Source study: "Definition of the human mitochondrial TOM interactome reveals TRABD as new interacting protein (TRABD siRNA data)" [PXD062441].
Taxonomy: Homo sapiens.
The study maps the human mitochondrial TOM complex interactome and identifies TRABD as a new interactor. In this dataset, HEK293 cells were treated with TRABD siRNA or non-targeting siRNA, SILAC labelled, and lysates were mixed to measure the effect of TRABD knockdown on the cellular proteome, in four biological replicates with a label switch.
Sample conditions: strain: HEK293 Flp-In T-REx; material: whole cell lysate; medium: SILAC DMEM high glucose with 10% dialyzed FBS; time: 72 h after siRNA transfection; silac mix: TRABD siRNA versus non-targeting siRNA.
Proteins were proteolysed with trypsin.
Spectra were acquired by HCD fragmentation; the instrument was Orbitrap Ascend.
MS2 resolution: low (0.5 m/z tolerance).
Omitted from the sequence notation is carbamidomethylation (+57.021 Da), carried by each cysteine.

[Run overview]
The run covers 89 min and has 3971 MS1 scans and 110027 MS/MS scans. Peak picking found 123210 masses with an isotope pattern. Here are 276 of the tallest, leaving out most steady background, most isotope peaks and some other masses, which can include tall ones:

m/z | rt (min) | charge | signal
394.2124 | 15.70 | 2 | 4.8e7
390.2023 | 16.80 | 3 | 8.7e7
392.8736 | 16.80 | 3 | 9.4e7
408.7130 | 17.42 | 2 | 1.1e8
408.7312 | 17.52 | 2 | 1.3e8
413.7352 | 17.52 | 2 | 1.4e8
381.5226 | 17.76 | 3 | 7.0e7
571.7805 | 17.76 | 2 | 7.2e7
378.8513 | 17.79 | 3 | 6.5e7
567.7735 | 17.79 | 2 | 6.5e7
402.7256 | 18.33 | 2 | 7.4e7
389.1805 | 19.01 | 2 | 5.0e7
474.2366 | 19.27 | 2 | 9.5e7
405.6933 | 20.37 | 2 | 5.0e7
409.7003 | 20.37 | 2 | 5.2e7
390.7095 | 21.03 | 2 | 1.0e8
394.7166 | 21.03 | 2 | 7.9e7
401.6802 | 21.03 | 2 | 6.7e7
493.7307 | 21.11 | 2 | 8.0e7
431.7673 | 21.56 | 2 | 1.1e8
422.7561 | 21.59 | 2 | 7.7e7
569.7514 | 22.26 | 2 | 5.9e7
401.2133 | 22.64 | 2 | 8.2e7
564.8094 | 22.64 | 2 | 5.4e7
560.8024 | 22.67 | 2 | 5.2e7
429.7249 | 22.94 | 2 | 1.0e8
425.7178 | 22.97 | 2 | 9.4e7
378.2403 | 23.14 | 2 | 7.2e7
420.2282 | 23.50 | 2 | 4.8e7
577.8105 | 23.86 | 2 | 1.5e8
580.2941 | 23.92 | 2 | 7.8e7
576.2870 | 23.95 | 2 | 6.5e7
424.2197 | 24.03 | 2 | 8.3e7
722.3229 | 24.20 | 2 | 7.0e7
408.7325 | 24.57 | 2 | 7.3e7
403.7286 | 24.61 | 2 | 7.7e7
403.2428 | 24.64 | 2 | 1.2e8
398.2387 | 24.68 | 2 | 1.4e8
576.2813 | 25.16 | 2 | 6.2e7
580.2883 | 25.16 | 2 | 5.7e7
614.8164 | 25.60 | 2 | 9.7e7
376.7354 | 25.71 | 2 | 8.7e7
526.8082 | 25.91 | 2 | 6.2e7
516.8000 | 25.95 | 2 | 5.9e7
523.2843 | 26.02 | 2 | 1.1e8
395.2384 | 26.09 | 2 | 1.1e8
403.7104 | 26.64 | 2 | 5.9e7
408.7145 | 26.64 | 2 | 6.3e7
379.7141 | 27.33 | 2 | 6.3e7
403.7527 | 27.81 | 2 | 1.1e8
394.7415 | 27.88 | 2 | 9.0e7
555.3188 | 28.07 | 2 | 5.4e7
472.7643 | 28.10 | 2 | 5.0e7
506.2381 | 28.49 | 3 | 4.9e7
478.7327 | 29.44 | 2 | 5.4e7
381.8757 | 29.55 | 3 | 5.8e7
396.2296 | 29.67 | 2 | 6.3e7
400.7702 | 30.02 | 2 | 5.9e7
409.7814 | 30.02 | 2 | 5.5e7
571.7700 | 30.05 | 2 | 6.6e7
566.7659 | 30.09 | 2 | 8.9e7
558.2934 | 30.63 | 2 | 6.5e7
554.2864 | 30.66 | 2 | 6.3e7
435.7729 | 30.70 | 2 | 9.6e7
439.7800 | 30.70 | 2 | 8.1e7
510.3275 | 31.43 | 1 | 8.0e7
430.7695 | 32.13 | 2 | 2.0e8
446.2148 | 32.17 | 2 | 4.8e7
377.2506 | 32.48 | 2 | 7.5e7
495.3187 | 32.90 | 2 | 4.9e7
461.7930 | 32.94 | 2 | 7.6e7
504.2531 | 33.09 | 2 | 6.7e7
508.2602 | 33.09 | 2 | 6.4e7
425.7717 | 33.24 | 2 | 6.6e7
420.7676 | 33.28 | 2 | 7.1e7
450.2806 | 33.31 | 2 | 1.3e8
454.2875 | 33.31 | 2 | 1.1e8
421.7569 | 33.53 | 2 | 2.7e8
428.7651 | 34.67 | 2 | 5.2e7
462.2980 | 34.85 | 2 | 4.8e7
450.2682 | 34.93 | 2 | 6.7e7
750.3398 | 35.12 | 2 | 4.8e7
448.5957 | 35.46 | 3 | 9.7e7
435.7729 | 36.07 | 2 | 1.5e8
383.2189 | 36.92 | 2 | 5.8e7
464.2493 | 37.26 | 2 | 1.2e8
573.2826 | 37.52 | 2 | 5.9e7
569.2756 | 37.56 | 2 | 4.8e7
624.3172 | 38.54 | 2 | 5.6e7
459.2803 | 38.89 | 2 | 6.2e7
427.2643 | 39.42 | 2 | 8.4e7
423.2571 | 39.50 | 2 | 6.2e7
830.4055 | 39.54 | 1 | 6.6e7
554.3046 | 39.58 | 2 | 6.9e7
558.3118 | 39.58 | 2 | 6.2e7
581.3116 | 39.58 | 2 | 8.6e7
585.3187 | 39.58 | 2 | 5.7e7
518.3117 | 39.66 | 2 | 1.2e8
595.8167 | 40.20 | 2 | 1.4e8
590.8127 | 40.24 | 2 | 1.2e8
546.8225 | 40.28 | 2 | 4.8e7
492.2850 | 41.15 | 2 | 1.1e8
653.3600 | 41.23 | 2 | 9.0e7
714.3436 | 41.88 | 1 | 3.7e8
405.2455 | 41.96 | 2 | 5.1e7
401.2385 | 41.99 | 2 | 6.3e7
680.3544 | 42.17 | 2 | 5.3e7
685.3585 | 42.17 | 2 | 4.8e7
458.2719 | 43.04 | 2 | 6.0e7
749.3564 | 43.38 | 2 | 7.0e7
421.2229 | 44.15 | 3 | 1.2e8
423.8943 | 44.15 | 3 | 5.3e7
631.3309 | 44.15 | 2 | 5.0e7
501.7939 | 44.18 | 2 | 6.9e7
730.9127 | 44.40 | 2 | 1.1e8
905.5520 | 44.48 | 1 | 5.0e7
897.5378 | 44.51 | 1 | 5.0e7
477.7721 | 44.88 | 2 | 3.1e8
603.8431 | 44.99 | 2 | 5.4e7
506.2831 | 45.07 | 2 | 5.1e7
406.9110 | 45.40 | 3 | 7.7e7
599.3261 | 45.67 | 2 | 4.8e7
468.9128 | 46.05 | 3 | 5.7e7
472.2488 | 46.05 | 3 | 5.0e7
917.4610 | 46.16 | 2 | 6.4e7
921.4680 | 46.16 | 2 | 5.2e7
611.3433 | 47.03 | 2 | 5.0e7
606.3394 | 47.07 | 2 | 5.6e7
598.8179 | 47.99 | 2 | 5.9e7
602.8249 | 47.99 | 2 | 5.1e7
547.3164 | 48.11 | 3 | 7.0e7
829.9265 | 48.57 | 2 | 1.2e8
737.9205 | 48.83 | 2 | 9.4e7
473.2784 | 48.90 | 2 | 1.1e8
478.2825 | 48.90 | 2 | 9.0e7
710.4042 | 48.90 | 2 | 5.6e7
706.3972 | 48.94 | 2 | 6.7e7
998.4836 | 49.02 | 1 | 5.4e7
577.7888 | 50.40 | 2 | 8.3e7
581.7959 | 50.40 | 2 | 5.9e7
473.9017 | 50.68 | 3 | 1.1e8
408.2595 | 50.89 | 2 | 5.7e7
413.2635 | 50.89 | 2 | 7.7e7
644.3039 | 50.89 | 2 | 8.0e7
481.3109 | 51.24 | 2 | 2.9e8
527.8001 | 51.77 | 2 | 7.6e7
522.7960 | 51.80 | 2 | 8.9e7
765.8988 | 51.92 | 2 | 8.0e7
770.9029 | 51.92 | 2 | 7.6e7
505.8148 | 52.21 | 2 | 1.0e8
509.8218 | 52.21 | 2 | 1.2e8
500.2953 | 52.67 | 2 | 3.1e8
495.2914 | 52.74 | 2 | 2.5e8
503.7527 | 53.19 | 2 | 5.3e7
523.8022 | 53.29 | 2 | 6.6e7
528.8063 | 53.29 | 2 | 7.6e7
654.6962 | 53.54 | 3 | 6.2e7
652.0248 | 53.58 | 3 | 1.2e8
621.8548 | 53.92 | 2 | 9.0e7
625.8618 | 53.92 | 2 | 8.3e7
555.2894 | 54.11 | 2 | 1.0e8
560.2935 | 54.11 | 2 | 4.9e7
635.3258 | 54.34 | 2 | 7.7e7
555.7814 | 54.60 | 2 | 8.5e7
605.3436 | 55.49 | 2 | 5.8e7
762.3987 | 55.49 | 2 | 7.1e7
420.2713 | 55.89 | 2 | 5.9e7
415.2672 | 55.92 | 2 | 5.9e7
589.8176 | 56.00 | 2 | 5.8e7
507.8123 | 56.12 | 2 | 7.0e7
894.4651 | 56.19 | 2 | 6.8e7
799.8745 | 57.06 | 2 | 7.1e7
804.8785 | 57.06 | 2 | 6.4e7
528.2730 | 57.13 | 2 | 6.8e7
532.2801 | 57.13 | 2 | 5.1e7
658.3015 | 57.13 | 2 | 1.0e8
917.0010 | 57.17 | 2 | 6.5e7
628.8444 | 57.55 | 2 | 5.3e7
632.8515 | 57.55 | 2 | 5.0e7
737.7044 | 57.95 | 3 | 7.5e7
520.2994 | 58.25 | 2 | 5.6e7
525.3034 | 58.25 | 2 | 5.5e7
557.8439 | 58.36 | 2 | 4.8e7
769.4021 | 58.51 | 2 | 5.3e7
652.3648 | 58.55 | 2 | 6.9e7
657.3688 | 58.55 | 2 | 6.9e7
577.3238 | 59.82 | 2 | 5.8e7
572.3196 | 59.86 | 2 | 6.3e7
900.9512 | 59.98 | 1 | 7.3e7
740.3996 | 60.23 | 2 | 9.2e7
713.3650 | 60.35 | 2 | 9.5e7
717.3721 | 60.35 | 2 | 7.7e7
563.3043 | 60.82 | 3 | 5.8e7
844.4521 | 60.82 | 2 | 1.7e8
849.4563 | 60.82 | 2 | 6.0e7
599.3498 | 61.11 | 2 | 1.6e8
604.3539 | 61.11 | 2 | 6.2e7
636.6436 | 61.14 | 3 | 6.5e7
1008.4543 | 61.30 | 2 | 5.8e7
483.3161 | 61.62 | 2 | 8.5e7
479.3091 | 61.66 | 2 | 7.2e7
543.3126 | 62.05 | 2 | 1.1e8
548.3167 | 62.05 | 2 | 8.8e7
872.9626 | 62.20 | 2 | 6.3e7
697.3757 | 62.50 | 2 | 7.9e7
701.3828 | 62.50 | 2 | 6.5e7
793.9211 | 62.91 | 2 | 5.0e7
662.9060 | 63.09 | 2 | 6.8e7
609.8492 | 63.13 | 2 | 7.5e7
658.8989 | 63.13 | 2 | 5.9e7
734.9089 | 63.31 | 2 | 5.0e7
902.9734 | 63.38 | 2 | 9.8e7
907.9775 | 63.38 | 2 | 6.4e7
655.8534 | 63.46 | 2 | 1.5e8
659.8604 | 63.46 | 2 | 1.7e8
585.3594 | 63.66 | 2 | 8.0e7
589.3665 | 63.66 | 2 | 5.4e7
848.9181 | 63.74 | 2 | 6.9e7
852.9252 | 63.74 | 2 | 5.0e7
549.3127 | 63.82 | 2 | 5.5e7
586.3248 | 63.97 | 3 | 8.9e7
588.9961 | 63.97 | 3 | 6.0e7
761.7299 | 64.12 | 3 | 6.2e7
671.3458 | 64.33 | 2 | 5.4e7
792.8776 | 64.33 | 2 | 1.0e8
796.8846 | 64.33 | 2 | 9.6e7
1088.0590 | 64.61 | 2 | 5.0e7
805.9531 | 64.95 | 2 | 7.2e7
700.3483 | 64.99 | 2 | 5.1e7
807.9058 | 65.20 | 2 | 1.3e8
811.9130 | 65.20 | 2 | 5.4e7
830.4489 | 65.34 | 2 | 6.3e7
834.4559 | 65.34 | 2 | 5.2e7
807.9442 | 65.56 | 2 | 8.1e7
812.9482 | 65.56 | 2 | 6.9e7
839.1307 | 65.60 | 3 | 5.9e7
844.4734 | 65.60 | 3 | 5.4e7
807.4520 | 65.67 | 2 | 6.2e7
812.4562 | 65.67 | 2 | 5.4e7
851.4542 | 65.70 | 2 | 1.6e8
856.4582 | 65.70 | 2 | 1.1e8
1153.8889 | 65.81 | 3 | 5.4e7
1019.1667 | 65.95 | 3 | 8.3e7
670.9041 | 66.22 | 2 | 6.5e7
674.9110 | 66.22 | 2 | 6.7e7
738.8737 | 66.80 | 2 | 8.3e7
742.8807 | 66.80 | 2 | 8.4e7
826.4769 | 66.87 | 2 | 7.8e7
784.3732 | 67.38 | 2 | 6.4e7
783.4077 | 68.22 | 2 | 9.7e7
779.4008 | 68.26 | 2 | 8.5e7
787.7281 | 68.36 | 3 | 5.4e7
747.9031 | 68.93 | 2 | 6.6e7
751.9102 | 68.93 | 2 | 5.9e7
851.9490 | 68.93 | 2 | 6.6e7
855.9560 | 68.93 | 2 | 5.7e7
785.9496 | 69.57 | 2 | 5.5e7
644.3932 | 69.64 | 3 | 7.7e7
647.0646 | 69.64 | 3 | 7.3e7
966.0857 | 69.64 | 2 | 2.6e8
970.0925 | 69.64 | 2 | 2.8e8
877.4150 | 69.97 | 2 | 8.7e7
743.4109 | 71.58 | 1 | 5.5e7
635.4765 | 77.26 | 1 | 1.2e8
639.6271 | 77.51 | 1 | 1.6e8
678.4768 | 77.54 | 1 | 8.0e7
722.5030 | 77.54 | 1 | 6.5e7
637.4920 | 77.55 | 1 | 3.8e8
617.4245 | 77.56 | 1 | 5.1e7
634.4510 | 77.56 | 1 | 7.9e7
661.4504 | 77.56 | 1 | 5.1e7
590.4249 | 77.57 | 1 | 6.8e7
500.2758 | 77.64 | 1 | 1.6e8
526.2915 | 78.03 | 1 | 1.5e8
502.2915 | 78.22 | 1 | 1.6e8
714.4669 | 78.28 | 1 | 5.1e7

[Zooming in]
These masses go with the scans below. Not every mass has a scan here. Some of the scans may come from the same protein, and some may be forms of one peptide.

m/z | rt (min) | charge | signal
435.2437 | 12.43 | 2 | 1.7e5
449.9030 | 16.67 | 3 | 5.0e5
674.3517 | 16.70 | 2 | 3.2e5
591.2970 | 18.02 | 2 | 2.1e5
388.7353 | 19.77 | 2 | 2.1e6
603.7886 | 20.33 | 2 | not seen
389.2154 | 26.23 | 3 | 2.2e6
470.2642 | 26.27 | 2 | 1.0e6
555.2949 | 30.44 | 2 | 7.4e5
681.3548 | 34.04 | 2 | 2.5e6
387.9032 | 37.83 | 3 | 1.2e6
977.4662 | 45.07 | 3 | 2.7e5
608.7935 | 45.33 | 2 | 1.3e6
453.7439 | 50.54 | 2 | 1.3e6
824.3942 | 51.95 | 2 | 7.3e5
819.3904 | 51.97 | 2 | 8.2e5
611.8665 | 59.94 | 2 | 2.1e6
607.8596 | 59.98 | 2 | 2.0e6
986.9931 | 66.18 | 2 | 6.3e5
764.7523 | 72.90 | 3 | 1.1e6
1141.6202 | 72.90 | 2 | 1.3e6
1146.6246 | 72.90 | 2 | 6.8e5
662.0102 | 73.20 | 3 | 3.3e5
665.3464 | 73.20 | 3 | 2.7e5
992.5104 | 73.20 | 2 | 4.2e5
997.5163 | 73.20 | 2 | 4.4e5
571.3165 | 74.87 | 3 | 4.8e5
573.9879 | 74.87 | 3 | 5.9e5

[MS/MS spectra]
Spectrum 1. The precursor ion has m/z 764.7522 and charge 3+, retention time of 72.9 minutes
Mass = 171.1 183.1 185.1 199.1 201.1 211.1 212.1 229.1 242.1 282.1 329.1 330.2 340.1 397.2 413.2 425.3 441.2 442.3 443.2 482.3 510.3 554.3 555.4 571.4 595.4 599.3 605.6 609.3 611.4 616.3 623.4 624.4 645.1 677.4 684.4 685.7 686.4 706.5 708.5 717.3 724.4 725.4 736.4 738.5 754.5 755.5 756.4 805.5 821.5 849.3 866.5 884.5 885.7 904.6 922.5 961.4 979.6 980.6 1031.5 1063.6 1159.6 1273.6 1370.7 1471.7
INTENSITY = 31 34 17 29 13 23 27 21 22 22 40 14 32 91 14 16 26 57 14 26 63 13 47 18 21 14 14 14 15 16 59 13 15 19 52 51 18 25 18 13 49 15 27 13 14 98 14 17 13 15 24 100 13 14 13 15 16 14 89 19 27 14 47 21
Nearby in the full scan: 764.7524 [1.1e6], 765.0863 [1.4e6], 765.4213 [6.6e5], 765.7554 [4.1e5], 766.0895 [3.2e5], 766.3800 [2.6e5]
Peptide call: VVPLADIITPNQFEAELLSGR[Label:13C(6)15N(4)]
Estimated probability: 0.99
Fragment ions: a2 at 171.1; y1 at 185.1; b2 at 199.1; y2 at 242.1; y3 at 329.1; y4-NH3 at 425.3; y4 at 442.3; y4 13C at 443.2; b10^2 at 510.3; y5 at 555.4; y10-H2O^2 at 571.4; b6 at 595.4; y6 at 684.4; y12^2 at 685.7; b7 at 708.5; y13^2 at 736.4; y7-NH3 at 738.5; y7 at 755.5; y7 13C at 756.4; b8 at 821.5; y8-H2O at 866.5; y8 at 884.5; y8 13C at 885.7; b9-H2O at 904.6; b9 at 922.5; y9 at 1031.5; y10 at 1159.6; y11 at 1273.6; y12 at 1370.7; y13 at 1471.7

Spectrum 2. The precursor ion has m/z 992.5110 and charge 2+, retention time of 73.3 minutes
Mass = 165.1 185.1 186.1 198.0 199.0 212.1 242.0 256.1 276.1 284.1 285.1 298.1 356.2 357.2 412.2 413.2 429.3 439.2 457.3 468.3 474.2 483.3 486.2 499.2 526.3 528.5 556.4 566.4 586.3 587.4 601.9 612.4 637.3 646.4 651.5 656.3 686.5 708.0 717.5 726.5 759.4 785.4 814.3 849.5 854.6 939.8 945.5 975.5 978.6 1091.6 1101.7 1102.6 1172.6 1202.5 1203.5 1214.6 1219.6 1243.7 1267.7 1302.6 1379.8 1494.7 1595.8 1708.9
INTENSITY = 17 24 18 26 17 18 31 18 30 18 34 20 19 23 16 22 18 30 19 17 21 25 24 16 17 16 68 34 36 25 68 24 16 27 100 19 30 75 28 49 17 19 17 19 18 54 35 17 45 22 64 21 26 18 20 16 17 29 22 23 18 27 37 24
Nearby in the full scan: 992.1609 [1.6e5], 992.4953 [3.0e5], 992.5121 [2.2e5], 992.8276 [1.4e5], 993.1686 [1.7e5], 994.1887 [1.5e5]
Peptide call: FQLTDCQIYEVLSVIR
Estimated probability: 0.99
Fragment ions: b2 at 276.1; y4-NH3 at 457.3; y4 at 474.2; y6 at 686.5; y8 at 978.6; y9 at 1091.6; y10 at 1219.6; y11 at 1379.8; y12 at 1494.7; y13 at 1595.8; y14 at 1708.9

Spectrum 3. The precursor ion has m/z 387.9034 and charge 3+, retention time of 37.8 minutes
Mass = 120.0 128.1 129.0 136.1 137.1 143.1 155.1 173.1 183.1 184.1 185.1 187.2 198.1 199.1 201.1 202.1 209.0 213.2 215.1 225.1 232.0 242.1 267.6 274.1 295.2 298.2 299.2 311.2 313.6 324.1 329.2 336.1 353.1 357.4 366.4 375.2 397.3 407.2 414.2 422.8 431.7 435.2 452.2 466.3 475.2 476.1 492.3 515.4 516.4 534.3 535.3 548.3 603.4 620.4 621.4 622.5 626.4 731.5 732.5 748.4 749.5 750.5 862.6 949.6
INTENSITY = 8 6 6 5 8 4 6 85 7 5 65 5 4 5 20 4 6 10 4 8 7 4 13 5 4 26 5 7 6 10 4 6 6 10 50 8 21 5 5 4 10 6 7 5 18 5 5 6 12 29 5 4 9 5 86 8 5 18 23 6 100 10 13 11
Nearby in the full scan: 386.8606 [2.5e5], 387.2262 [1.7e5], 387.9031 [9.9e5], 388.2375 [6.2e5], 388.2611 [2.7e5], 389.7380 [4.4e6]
Peptide call: VLSIQSHVIR[Label:13C(6)15N(4)]
Estimated probability: 0.99
Fragment ions: y1 at 185.1; b2 at 213.2; y4^2 at 267.6; y2 at 298.2; y6-H2O^2 at 366.4; y3 at 397.3; y7^2 at 431.7; y8^2 at 475.2; y4-H2O at 516.4; y4 at 534.3; y4 13C at 535.3; y5-H2O at 603.4; y5 at 621.4; y5 13C at 622.5; y6-H2O at 731.5; y6-NH3 at 732.5; b7-NH3 at 748.4; y6 at 749.5; y6 13C at 750.5; y7 at 862.6; y8 at 949.6

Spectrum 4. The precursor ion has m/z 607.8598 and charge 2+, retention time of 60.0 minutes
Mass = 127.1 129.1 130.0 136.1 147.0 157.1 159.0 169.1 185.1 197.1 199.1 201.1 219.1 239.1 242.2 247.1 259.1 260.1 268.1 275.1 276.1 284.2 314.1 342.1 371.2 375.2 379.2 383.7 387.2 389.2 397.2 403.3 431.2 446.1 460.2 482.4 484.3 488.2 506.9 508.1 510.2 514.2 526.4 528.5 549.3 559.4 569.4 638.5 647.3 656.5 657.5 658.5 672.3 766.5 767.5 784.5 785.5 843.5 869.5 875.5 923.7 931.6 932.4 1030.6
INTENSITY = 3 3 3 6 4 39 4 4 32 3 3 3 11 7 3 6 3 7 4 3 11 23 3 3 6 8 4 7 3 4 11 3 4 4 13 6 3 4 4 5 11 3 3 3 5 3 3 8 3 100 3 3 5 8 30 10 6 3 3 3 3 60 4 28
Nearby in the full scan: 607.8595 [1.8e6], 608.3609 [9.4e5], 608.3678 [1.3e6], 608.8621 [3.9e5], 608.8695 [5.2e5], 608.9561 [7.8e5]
Peptide call: ALVFQPVAELK
Estimated probability: 0.99
Fragment ions: y1-H2O at 129.1; y1-NH3 at 130.0; y1 at 147.0; a2 at 157.1; b2 at 185.1; y2-H2O at 242.2; y2 at 260.1; b3 at 284.2; y3-H2O at 371.2; y3 at 389.2; a4 at 403.3; b4 at 431.2; y4 at 460.2; y6 at 656.5; y6 13C at 657.5; y7-H2O at 766.5; y7-NH3 at 767.5; y7 at 784.5; y7 13C at 785.5; y8 at 931.6; y8 13C at 932.4; y9 at 1030.6

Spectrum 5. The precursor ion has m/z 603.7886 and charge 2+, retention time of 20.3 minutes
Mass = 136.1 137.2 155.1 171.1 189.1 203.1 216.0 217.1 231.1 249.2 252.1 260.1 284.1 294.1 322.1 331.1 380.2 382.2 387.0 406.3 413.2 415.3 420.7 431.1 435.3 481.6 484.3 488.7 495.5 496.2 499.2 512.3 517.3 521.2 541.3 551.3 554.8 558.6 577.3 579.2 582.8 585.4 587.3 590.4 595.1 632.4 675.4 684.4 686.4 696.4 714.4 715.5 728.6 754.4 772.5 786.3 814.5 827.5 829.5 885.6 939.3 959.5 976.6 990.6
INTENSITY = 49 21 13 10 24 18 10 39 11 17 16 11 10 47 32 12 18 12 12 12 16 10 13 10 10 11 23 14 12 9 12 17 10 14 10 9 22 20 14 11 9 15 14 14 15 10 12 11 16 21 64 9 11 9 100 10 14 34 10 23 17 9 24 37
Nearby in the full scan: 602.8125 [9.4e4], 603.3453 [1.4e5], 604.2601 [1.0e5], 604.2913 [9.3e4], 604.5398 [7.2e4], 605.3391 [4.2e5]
Peptide call: SEYIETASGNK[Label:13C(6)15N(2)]
Estimated probability: 0.99
Fragment ions: immonium Y at 136.1; y1 at 155.1; a2 at 189.1; b2 at 217.1; b3 at 380.2; y4 at 413.2; y5 at 484.3; y6 at 585.4; prec-H2O^2 at 595.1; y7-H2O at 696.4; y7 at 714.4; y7 13C at 715.5; y8 at 827.5; y9 at 990.6

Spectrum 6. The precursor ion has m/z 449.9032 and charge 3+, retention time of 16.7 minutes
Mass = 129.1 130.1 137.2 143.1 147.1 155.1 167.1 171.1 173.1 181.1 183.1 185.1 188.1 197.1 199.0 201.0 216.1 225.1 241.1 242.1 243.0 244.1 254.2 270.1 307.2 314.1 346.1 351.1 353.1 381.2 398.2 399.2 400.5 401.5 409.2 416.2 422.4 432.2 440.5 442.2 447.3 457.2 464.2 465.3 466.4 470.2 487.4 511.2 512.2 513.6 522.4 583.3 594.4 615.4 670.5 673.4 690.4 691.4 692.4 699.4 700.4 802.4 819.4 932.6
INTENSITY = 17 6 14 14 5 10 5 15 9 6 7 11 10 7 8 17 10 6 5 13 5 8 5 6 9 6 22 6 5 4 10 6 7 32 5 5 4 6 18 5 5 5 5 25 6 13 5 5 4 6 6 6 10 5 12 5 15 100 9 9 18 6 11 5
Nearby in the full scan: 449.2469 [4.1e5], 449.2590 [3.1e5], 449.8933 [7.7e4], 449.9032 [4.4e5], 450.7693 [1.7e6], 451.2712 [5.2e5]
Peptide call: NTAELQPESGK[Label:13C(6)15N(2)]R[Label:13C(6)15N(4)]
Estimated probability: 0.99
Fragment ions: y1 at 185.1; a2 at 188.1; b2-NH3 at 199.0; b2 at 216.1; b3-NH3 at 270.1; y6^2 at 346.1; b4-H2O at 398.2; y7-H2O^2 at 401.5; b4 at 416.2; b8^2 at 442.2; y4-H2O at 447.3; y4 at 465.3; y4 13C at 466.4; b5-H2O at 511.2; y5 at 594.4; y6-H2O at 673.4; y6 at 691.4; y6 13C at 692.4; y7-NH3 at 802.4; y7 at 819.4; y8 at 932.6

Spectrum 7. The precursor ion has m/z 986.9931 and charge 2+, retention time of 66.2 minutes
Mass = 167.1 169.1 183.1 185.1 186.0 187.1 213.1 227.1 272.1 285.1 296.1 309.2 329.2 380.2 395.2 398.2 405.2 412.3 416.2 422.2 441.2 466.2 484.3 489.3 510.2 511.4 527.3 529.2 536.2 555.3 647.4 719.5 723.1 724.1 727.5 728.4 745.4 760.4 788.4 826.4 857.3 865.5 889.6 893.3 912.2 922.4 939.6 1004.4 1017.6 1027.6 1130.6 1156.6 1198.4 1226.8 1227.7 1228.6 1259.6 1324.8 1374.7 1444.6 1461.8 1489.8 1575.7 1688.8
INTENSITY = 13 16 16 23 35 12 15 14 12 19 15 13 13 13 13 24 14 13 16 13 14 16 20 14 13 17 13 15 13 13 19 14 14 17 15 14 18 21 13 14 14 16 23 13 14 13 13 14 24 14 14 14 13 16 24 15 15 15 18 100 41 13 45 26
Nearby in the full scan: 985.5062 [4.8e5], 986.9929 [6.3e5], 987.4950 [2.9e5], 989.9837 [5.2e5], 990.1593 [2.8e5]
Peptide call: GQVLNSDELQELYEGLR[Label:13C(6)15N(4)]
Estimated probability: 0.99
Fragment ions: y1-H2O at 167.1; b2-NH3 at 169.1; y1 at 185.1; b2 at 186.0; b3 at 285.1; b4-H2O at 380.2; b4 at 398.2; y4-H2O at 466.2; y4 at 484.3; y5 at 647.4; y6 at 760.4; y13^2 at 788.4; b8-NH3 at 826.4; y7 at 889.6; b9-NH3 at 939.6; y8 at 1017.6; y9 at 1130.6; y10 at 1259.6; y11 at 1374.7; y12-NH3 at 1444.6; y12 at 1461.8; b13 at 1489.8; y13 at 1575.7; y14 at 1688.8

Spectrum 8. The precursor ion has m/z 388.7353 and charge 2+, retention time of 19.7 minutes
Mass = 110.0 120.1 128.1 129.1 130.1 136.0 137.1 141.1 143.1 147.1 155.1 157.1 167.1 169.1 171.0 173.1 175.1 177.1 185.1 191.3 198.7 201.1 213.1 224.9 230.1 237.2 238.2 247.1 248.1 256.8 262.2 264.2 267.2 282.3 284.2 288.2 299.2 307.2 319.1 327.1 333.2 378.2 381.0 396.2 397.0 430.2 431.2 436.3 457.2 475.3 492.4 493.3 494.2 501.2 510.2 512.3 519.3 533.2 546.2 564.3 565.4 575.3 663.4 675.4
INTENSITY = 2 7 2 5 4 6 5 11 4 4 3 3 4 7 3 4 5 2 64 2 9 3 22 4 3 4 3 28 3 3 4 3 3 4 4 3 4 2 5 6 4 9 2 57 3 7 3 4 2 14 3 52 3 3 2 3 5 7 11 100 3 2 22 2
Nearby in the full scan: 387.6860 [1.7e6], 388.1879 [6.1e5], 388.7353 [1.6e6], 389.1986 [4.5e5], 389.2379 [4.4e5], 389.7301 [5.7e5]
Peptide call: IVAPPGGR[Label:13C(6)15N(4)]
Estimated probability: 0.99
Fragment ions: y1 or a2 at 185.1; y4^2 at 198.7; b2 at 213.1; y5^2 at 247.1; b3 at 284.2; y3 at 299.2; y4-H2O at 378.2; y4 at 396.2; y5-H2O at 475.3; y5 at 493.3; y5 13C at 494.2; y6 at 564.3; y6 13C at 565.4; y7 at 663.4

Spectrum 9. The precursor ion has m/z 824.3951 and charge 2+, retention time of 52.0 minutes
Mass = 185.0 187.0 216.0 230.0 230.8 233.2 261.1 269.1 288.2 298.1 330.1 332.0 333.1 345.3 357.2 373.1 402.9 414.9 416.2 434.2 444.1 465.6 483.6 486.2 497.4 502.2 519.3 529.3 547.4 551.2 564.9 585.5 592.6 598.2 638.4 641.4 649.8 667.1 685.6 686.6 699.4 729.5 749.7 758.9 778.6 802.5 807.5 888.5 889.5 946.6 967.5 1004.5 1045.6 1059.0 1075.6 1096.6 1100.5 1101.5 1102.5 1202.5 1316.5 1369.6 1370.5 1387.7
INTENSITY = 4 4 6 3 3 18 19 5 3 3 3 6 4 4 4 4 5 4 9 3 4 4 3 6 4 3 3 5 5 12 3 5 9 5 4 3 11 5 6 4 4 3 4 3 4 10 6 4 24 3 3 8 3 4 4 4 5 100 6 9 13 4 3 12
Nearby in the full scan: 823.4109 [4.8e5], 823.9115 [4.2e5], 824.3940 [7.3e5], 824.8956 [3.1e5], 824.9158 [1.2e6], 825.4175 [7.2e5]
Peptide call: IFANTPDSGCVLGMR[Label:13C(6)15N(4)]
Estimated probability: 0.99
Fragment ions: y1 at 185.0; a2 at 233.2; b2 at 261.1; y2-H2O at 298.1; b3 at 332.0; y3 at 373.1; y4 at 486.2; a5 at 519.3; b5-H2O at 529.3; b5 at 547.4; y10^2 at 551.2; y5 at 585.5; y12-H2O^2 at 649.8; y7 at 802.5; y8 at 889.5; y9 at 1004.5; b10-H2O at 1045.6; y10 at 1101.5; y10 13C at 1102.5; y11 at 1202.5; y12 at 1316.5; y13-H2O at 1369.6; y13 at 1387.7

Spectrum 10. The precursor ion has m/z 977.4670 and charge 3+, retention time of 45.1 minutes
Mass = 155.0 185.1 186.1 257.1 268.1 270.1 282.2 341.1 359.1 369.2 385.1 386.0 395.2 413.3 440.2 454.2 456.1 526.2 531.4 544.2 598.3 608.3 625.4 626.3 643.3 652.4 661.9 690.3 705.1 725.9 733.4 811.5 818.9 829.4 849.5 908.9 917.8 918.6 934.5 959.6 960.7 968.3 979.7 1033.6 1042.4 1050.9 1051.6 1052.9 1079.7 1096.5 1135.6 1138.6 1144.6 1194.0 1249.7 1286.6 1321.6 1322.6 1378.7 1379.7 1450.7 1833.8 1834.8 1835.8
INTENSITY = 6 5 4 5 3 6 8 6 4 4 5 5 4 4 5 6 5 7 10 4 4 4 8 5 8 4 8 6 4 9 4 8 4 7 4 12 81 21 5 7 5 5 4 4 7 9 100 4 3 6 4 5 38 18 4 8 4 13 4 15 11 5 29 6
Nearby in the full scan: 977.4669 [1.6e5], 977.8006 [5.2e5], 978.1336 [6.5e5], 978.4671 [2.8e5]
Peptide call: GTEAGQVGEPGIPTGEAGPSCSSASDK[Label:13C(6)15N(2)]LPR[Label:13C(6)15N(4)]
Estimated probability: 0.99
Fragment ions: y1 at 185.1; b3-H2O at 270.1; y2 at 282.2; b4-H2O at 341.1; b4 at 359.1; y3 at 395.2; b6-H2O at 526.2; y4 at 531.4; b6 at 544.2; b7 at 643.3; y12^2 at 661.9; y13^2 at 690.3; y14^2 at 725.9; y6 at 733.4; b9-H2O at 811.5; y16^2 at 818.9; b9 at 829.4; y18-H2O^2 at 908.9; y18^2 at 917.8; y21^2 at 1051.6; b12 at 1096.5; y23-H2O^2 at 1135.6; y10 at 1138.6; y23^2 at 1144.6; y24^2 at 1194.0; y26^2 at 1286.6; y12 at 1322.6; y13 at 1379.7; y14 at 1450.7; y18 at 1834.8; y18 13C at 1835.8

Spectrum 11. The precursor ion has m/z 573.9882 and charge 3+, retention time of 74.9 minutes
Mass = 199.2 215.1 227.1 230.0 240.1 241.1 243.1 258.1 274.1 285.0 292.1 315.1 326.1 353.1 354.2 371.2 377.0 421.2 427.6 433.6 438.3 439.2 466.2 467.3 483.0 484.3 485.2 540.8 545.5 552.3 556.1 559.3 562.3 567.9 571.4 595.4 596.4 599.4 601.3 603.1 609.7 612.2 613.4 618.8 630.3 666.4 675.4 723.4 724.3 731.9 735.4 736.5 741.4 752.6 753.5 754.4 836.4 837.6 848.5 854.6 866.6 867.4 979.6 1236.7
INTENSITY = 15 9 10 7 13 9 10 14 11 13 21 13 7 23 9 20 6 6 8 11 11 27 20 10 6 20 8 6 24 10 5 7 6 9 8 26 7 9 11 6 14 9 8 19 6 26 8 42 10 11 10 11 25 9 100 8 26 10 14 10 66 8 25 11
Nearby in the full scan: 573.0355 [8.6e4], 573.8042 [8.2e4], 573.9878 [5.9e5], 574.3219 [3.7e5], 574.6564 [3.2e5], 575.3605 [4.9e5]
Peptide call: QEIIEQLLSNIFHK[Label:13C(6)15N(2)]
Estimated probability: 0.99
Fragment ions: a2 at 230.0; b2-H2O at 240.1; b2 at 258.1; y2-H2O at 274.1; y2 at 292.1; b3-H2O at 353.1; b3 at 371.2; y3-H2O at 421.2; y7^2 at 433.6; y3 at 439.2; b4-H2O at 466.2; b4 at 484.3; b4 13C at 485.2; y9-H2O^2 at 545.5; y4 at 552.3; b5-H2O at 595.4; y10^2 at 618.8; y5 at 666.4; y11^2 at 675.4; y12^2 at 731.9; y6-H2O at 735.4; b6 at 741.4; y6 at 753.5; y6 13C at 754.4; b7-H2O at 836.4; b7-H2O 13C at 837.6; y7-H2O at 848.5; b7 at 854.6; y7 at 866.6; y7 13C at 867.4; y8 at 979.6; y10 at 1236.7

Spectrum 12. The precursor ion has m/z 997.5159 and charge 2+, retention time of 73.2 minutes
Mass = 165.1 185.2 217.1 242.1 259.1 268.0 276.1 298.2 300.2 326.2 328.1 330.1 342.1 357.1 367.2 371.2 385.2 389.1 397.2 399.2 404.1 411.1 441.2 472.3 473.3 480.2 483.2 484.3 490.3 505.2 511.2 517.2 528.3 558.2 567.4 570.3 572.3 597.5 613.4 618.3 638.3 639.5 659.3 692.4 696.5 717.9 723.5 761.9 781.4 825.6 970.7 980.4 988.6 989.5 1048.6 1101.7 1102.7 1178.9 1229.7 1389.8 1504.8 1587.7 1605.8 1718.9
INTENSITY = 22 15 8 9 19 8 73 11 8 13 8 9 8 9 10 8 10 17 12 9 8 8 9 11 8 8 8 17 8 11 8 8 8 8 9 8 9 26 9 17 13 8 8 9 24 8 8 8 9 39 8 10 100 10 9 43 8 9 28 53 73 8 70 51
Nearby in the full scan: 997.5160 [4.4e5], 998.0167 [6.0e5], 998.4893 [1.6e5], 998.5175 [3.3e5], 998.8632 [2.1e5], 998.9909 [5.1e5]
Against scan 2, this peptide measures about 10.01 Da heavier. The peaks in common include scan 2's b2. Moved by the same mass: scan 2's y4 to 484.3, y6 to 696.5, y9 to 1101.7, y10 to 1229.7, y11 to 1389.8.
Peptide call: FQLTDCQIYEVLSVIR[Label:13C(6)15N(4)]
Estimated probability: 0.99
Fragment ions: y1 at 185.2; b2-NH3 at 259.1; b2 at 276.1; y2 at 298.2; b3-H2O at 371.2; b3 at 389.1; y3 at 397.2; b4-H2O at 472.3; y4 at 484.3; b4 at 490.3; y5 at 597.5; y6 at 696.5; y7 at 825.6; y9 at 1101.7; y9 13C at 1102.7; y10 at 1229.7; y11 at 1389.8; y12 at 1504.8; y13-H2O at 1587.7; y13 at 1605.8; y14 at 1718.9

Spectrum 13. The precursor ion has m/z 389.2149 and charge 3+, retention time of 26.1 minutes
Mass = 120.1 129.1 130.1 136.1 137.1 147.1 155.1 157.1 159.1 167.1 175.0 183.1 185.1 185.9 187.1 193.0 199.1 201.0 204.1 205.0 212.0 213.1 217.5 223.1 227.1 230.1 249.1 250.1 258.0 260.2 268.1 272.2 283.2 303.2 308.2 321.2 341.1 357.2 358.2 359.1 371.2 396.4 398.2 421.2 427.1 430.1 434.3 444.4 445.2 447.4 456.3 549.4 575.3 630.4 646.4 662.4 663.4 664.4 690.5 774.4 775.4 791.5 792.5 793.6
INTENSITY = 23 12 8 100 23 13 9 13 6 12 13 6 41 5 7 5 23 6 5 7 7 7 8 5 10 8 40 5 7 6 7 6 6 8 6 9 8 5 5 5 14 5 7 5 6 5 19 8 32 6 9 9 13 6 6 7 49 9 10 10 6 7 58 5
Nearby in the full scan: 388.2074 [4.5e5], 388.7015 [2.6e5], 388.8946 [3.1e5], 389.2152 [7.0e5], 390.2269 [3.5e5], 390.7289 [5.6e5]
Peptide call: YLPENDLK[Label:13C(6)15N(2)]R[Label:13C(6)15N(4)]
Estimated probability: 0.99
Fragment ions: immonium Y at 136.1; y1-H2O at 167.1; y1 at 185.1; a2 at 249.1; y2 at 321.2; y3 at 434.3; y7^2 at 445.2; y4 at 549.4; y5-NH3 at 646.4; y5 at 663.4; y5 13C at 664.4; y6-H2O at 774.4; y6 at 792.5; y6 13C at 793.6

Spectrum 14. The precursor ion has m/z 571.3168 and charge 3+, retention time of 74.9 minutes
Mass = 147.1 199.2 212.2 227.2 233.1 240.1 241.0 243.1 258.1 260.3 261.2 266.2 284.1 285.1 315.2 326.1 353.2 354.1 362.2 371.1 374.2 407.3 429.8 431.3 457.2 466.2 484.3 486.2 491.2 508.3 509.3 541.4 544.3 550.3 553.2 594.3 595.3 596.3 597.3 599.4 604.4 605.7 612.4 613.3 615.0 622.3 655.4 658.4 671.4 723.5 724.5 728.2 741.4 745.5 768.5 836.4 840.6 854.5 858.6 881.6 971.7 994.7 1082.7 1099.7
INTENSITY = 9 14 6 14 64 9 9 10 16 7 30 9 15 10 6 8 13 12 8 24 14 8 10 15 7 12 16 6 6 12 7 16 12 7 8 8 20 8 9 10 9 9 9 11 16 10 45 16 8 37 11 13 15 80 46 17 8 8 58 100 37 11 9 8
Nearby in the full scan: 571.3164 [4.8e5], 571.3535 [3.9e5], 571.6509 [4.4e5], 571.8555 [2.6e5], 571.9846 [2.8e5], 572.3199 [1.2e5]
Compared with scan 11, the neutral mass is about 8.01 Da lighter. Recurring here: scan 11's b2, b3, b6 and b7. Moved by the same mass: scan 11's y2 to 284.1, y3 to 431.3, y4 to 544.3, y5 to 658.4, y6 to 745.5.
Peptide call: QEIIEQLLSNIFHK
Estimated probability: 0.99
Fragment ions: y1 at 147.1; b2-H2O at 240.1; b2 at 258.1; y2-H2O at 266.2; y2 at 284.1; b3-H2O at 353.2; b3 at 371.1; y7^2 at 429.8; y3 at 431.3; b4-H2O at 466.2; b4 or b8^2 at 484.3; y8^2 at 486.2; y4 at 544.3; y9^2 at 550.3; b5-H2O at 595.3; b5 at 613.3; y10^2 at 615.0; y5 at 658.4; y11^2 at 671.4; b6-H2O at 723.5; b6-H2O 13C at 724.5; y12^2 at 728.2; b6 at 741.4; y6 at 745.5; b7-H2O at 836.4; b7 at 854.5; y7 at 858.6; y8 at 971.7; y9 at 1099.7

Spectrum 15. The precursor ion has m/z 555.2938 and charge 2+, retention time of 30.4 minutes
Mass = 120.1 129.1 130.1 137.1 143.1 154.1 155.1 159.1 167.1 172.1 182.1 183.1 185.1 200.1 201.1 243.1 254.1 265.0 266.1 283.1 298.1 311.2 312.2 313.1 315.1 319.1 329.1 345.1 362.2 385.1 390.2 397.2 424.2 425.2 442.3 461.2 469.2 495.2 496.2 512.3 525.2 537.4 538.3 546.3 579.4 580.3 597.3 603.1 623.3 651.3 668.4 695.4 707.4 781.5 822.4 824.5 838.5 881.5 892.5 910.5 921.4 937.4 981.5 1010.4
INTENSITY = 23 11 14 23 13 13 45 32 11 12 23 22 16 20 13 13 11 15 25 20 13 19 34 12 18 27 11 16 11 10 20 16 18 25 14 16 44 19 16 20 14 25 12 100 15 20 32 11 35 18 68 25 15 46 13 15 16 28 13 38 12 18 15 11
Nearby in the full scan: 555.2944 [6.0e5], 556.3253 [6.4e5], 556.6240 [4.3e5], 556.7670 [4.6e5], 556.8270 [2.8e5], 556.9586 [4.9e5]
Peptide call: QAELAQWQK[Label:13C(6)15N(2)]
Estimated probability: 0.99
Fragment ions: y1-H2O at 137.1; y1 at 155.1; immonium W at 159.1; a2 at 172.1; b2-H2O at 182.1; b2 at 200.1; y2 at 283.1; b3-H2O at 311.2; b3-NH3 at 312.2; b3 at 329.1; b4-H2O at 424.2; b4-NH3 at 425.2; b4 at 442.3; y3 at 469.2; b5-H2O at 495.2; prec-H2O^2 at 546.3; y4-NH3 at 580.3; y4 at 597.3; b6-H2O at 623.3; y5-NH3 at 651.3; y5 at 668.4; y6 at 781.5; y7-H2O at 892.5; y7 at 910.5; b8-H2O at 937.4; y8 at 981.5

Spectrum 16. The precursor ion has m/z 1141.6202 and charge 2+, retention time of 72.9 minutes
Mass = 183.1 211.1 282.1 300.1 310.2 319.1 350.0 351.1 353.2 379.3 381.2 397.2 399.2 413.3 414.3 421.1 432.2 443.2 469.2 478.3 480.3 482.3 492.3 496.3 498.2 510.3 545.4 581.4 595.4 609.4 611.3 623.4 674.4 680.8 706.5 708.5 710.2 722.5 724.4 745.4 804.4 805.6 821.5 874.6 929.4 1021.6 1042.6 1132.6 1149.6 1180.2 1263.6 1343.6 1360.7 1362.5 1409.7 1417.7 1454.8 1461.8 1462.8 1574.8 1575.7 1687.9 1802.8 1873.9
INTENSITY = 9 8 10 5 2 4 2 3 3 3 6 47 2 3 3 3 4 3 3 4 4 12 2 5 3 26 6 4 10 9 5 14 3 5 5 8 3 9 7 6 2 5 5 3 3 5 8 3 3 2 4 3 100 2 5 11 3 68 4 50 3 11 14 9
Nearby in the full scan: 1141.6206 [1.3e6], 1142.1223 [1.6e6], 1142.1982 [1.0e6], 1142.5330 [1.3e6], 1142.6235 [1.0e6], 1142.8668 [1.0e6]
Against scan 1, this peptide measures about 10.01 Da lighter. Recurring here: scan 1's b6, b7 and b8. Shifted by that mass: that scan's y3 to 319.1, y4 to 432.2, y5 to 545.4, y6 to 674.4, y7 to 745.4.
Peptide call: VVPLADIITPNQFEAELLSGR
Estimated probability: 0.99
Fragment ions: y3 at 319.1; y4 at 432.2; b5 at 480.3; y5 at 545.4; b6 at 595.4; y11-H2O^2 at 623.4; y6 at 674.4; y12^2 at 680.8; b7 at 708.5; y13-H2O^2 at 722.5; y7 at 745.4; b8 at 821.5; y8 at 874.6; y9 at 1021.6; y19^2 at 1042.6; y10 at 1149.6; y11 at 1263.6; y12-NH3 at 1343.6; y12 at 1360.7; y13 at 1461.8; y13 13C at 1462.8; y14 at 1574.8; y14 13C at 1575.7; y15 at 1687.9; y16 at 1802.8; y17 at 1873.9

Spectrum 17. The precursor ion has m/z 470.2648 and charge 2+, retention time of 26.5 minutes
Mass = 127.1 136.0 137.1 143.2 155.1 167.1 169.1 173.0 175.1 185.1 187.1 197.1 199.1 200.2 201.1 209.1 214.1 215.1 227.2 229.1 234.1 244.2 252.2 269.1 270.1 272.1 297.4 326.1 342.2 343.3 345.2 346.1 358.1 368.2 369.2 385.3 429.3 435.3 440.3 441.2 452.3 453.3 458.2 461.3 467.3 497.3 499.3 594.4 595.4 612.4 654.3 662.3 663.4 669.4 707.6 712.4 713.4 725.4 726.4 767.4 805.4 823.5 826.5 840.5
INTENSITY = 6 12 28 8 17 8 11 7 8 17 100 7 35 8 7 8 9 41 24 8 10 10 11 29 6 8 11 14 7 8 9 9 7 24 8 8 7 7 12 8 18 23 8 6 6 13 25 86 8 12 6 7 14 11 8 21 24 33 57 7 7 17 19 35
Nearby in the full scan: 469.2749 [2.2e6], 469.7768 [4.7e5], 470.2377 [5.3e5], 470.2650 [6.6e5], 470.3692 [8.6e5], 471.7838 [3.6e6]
Peptide call: VNGGLNLSR[Label:13C(6)15N(4)]
Estimated probability: 0.99
Fragment ions: y1-H2O at 167.1; y1 at 185.1; b2-NH3 at 197.1; b2 at 214.1; y2 at 272.1; y3 at 385.3; prec-H2O^2 at 461.3; y4 at 499.3; y5 at 612.4; y6 at 669.4; y7 at 726.4; y8-NH3 at 823.5; y8 at 840.5

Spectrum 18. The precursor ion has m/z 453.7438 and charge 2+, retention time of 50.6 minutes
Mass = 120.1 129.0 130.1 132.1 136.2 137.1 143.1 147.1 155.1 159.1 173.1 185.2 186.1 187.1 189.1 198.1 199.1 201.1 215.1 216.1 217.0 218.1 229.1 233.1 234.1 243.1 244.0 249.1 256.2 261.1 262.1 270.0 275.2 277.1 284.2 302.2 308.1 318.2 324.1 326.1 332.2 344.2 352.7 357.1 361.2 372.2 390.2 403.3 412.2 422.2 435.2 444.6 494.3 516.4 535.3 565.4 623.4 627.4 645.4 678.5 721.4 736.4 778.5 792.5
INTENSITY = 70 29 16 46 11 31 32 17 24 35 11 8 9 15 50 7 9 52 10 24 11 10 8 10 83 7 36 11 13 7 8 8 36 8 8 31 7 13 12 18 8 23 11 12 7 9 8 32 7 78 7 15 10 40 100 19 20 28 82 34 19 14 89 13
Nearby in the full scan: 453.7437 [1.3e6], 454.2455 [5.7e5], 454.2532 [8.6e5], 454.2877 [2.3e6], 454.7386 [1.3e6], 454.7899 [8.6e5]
Peptide call: GAGWLFGAK
Estimated probability: 0.99
Fragment ions: immonium F at 120.1; b2 at 129.0; y1 at 147.1; immonium W at 159.1; b3 at 186.1; y2 at 218.1; y3 at 275.2; a4 at 344.2; y6^2 at 361.2; b4 at 372.2; y7^2 at 390.2; y4 at 422.2; prec-H2O^2 at 444.6; y5 at 535.3; y6 at 721.4; y7 at 778.5

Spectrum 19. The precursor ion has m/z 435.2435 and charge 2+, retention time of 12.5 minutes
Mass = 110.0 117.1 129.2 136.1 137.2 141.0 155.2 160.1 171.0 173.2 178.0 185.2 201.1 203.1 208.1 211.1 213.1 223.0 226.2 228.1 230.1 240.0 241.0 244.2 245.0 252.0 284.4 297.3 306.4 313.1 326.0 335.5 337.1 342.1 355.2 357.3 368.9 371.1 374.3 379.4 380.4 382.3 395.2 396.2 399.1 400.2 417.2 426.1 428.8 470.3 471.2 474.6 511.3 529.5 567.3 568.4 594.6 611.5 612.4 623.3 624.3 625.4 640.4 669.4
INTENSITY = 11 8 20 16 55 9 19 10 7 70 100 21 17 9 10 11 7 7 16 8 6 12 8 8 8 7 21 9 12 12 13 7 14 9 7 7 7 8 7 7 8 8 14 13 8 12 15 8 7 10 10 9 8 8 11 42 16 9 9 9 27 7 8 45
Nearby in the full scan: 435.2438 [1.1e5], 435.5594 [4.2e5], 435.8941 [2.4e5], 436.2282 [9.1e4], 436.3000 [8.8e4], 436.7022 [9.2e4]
Peptide call: TVTPASSAK[Label:13C(6)15N(2)]
Estimated probability: 0.99
Fragment ions: y1-H2O at 137.2; y1 at 155.2; a2 at 173.2; b2 at 201.1; y2-H2O at 208.1; y2 at 226.2; y3 at 313.1; b4 at 399.1; y4 at 400.2; b5 at 470.3; y6 at 568.4; y7 at 669.4

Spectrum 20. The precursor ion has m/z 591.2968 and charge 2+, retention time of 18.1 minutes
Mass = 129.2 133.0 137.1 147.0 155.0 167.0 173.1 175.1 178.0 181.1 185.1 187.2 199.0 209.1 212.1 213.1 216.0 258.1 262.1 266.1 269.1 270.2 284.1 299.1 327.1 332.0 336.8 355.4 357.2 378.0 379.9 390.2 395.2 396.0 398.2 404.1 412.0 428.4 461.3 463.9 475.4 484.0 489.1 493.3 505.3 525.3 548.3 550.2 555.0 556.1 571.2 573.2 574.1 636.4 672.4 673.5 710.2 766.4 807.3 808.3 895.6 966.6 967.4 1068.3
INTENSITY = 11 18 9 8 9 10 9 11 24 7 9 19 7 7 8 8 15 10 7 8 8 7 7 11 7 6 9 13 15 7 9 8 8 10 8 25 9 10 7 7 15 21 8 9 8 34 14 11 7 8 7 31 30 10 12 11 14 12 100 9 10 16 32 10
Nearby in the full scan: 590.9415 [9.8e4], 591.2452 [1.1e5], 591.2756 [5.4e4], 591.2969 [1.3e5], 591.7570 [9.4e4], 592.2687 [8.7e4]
Relative to scan 6, this peptide measures about 166.11 Da lighter. The peaks in common include scan 6's b2. Shifted by that mass: that scan's y4 to 299.1 (y3 here), y5 to 428.4 (y4 here), y6 to 525.3 (y5 here), y8 to 766.4 (y7 here).
Peptide call: NTAELQPESGK[Label:13C(6)15N(2)]
Estimated probability: 0.99
Fragment ions: y1-H2O at 137.1; y1 at 155.0; b2-NH3 at 199.0; y2 at 212.1; b2 at 216.0; b3-H2O at 269.1; y3 at 299.1; y6^2 at 327.1; b4-H2O at 398.2; y4 at 428.4; y9^2 at 484.0; y5 at 525.3; y7 at 766.4; y8 at 895.6; y9 at 966.6

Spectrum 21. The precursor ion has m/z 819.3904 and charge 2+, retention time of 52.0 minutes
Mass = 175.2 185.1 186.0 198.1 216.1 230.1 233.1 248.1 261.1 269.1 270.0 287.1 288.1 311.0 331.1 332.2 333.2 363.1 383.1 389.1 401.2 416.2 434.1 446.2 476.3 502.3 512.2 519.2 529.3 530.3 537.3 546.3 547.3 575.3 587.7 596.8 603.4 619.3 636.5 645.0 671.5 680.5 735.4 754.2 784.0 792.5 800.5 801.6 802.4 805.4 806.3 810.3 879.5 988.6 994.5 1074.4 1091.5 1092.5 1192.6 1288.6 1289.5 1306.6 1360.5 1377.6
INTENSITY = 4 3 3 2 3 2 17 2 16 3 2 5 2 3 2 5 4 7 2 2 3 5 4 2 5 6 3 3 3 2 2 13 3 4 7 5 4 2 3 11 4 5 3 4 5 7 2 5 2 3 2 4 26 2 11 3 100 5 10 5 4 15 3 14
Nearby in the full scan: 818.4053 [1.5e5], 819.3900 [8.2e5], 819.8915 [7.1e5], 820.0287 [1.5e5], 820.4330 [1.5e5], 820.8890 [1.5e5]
Against scan 9, the neutral mass is about 10.01 Da lighter. Shared peaks include scan 9's b2, b3 and b5. Shifted by that mass: that scan's y1 to 175.2, y3 to 363.1, y4 to 476.3, y5 to 575.3, y7 to 792.5.
Peptide call: IFANTPDSGCVLGMR
Estimated probability: 0.99
Fragment ions: y1 at 175.2; a2 at 233.1; b2 at 261.1; b3 at 332.2; y3 at 363.1; b4 at 446.2; y4 at 476.3; a5 at 519.2; b5-H2O at 529.3; b5-NH3 at 530.3; y10^2 at 546.3; b5 at 547.3; y5 at 575.3; y11^2 at 596.8; y12-H2O^2 at 645.0; y6 at 735.4; y7 at 792.5; y8 at 879.5; y9 at 994.5; y10-NH3 at 1074.4; y10 at 1091.5; y10 13C at 1092.5; y11 at 1192.6; y12-H2O at 1288.6; y12 at 1306.6; y13-NH3 at 1360.5; y13 at 1377.6

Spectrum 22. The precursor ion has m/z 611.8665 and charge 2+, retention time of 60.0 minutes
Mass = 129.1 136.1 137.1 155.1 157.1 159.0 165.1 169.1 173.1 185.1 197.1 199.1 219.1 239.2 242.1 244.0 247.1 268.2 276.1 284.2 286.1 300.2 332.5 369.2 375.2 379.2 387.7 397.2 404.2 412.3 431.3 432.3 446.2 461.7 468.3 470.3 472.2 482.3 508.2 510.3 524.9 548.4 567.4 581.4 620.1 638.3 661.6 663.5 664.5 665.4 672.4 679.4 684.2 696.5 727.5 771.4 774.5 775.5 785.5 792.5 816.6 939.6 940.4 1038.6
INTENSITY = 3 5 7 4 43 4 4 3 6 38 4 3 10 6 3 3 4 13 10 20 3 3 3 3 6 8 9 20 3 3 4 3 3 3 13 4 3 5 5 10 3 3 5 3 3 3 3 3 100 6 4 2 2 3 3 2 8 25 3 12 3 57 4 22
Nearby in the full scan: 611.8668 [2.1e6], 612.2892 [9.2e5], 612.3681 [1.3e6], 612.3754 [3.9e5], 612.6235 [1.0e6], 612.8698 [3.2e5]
Against scan 4, the neutral mass is about 8.01 Da heavier. Shared peaks include that scan's b2, b3 and b4. Shifted by that mass: that scan's y1 to 155.1, y2 to 268.2, y3 to 397.2, y4 to 468.3, y6 to 664.5.
Peptide call: ALVFQPVAELK[Label:13C(6)15N(2)]
Estimated probability: 0.99
Fragment ions: y1-H2O at 137.1; y1 at 155.1; a2 at 157.1; b2 at 185.1; y2 at 268.2; b3 at 284.2; y3-H2O at 379.2; y7-H2O^2 at 387.7; y3 at 397.2; b4 at 431.3; y4 at 468.3; y8^2 at 470.3; y5 at 567.4; b6-H2O at 638.3; y6 at 664.5; y6 13C at 665.4; y7-H2O at 774.5; y7-NH3 at 775.5; y7 at 792.5; y8 at 939.6; y8 13C at 940.4; y9 at 1038.6

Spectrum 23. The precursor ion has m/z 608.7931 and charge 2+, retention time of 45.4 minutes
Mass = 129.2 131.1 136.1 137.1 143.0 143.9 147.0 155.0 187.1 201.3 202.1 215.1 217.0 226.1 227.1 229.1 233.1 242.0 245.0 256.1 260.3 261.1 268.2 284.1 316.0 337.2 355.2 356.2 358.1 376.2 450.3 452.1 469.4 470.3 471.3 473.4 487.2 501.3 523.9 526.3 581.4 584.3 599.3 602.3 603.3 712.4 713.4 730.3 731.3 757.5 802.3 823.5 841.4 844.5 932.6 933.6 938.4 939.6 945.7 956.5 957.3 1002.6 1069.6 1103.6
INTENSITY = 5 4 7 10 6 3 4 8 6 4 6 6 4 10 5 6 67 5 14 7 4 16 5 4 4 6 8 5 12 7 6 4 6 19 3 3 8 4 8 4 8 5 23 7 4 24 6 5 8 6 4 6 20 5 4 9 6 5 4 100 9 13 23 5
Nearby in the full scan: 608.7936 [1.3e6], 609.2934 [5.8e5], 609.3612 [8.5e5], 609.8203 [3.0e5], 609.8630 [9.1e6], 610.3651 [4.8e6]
Peptide call: FLDELEDEAK[Label:13C(6)15N(2)]
Estimated probability: 0.99
Fragment ions: y1-H2O at 137.1; y1 at 155.0; y2 at 226.1; a2 at 233.1; b2 at 261.1; y3-H2O at 337.2; y3 at 355.2; b3-H2O at 358.1; b3 at 376.2; y4 at 470.3; y4 13C at 471.3; b4-H2O at 487.2; y5-H2O at 581.4; y5 at 599.3; y6 at 712.4; y6 13C at 713.4; y7 at 841.4; y8-H2O at 938.4; y8-H2O 13C at 939.6; y8 at 956.5; y8 13C at 957.3; y9 at 1069.6

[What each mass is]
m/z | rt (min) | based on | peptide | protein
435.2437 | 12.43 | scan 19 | TVTPASSAK[Label:13C(6)15N(2)] | DPYSL2
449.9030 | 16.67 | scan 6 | NTAELQPESGK[Label:13C(6)15N(2)]R[Label:13C(6)15N(4)] | PPM1G
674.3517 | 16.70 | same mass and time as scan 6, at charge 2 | NTAELQPESGK[Label:13C(6)15N(2)]R[Label:13C(6)15N(4)] | PPM1G
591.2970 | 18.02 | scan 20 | NTAELQPESGK[Label:13C(6)15N(2)] | PPM1G
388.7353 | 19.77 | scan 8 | IVAPPGGR[Label:13C(6)15N(4)] | DPYSL2 (or a close relative)
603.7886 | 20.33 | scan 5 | SEYIETASGNK[Label:13C(6)15N(2)] | DCTN5
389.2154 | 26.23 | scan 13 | YLPENDLK[Label:13C(6)15N(2)]R[Label:13C(6)15N(4)] | PPP6C
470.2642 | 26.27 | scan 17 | VNGGLNLSR[Label:13C(6)15N(4)] | PPM1G
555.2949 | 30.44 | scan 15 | QAELAQWQK[Label:13C(6)15N(2)] | COA3
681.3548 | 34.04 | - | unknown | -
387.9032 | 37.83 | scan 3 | VLSIQSHVIR[Label:13C(6)15N(4)] | PDXK
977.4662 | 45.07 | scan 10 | GTEAGQVGEPGIPTGEAGPSCSSASDK[Label:13C(6)15N(2)]LPR[Label:13C(6)15N(4)] | PPM1G
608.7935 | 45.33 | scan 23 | FLDELEDEAK[Label:13C(6)15N(2)] | COA3
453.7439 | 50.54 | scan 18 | GAGWLFGAK | PPP6C
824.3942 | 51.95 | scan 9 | IFANTPDSGCVLGMR[Label:13C(6)15N(4)] | PFKM
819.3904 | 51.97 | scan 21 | IFANTPDSGCVLGMR | PFKM
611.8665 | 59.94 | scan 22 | ALVFQPVAELK[Label:13C(6)15N(2)] | PFKM
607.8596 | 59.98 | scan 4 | ALVFQPVAELK | PFKM
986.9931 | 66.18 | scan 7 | GQVLNSDELQELYEGLR[Label:13C(6)15N(4)] | PDXK
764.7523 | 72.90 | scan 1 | VVPLADIITPNQFEAELLSGR[Label:13C(6)15N(4)] | PDXK
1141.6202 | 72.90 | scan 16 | VVPLADIITPNQFEAELLSGR | PDXK
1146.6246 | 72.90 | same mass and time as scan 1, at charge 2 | VVPLADIITPNQFEAELLSGR[Label:13C(6)15N(4)] | PDXK
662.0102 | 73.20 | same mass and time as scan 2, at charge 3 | FQLTDCQIYEVLSVIR | DPYSL2
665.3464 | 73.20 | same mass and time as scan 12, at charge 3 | FQLTDCQIYEVLSVIR[Label:13C(6)15N(4)] | DPYSL2
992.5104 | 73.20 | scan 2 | FQLTDCQIYEVLSVIR | DPYSL2
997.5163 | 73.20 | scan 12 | FQLTDCQIYEVLSVIR[Label:13C(6)15N(4)] | DPYSL2
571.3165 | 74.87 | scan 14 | QEIIEQLLSNIFHK | PPP6R3
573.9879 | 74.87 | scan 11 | QEIIEQLLSNIFHK[Label:13C(6)15N(2)] | PPP6R3

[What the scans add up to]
- Scans 1, 3, 7 and 16: 3 peptides of Pyridoxal kinase (PDXK, O00764). These scans cover residues 7-16, 54-70 and 140-160 of its 312 residues.
- Scans 2, 8, 12 and 19: 3 peptides of Dihydropyrimidinase-related protein 2 (DPYSL2, Q16555). These scans cover residues 174-189, 512-520 and 558-565 of its 572 residues. 1 of the peptides could also come from a close relative.
- Scans 4, 9, 21 and 22: 2 peptides of ATP-dependent 6-phosphofructokinase, muscle type (PFKM, P08237). These scans cover residues 700-714 and 717-727 of its 780 residues.
- Scans 6, 10, 17 and 20: 4 peptides of Protein phosphatase 1G (PPM1G, O15355). These scans cover residues 221-250, 390-398 and 509-520 of its 546 residues.
- Scans 13 and 18: 2 peptides of Serine/threonine-protein phosphatase 6 catalytic subunit (PPP6C, O00743). These scans cover residues 18-26 and 211-219 of its 305 residues.
- Scans 15 and 23: 2 peptides of Cytochrome c oxidase assembly factor 3 homolog, mitochondrial (COA3, Q9Y2R0). These scans cover residues 40-48 and 84-93 of its 106 residues.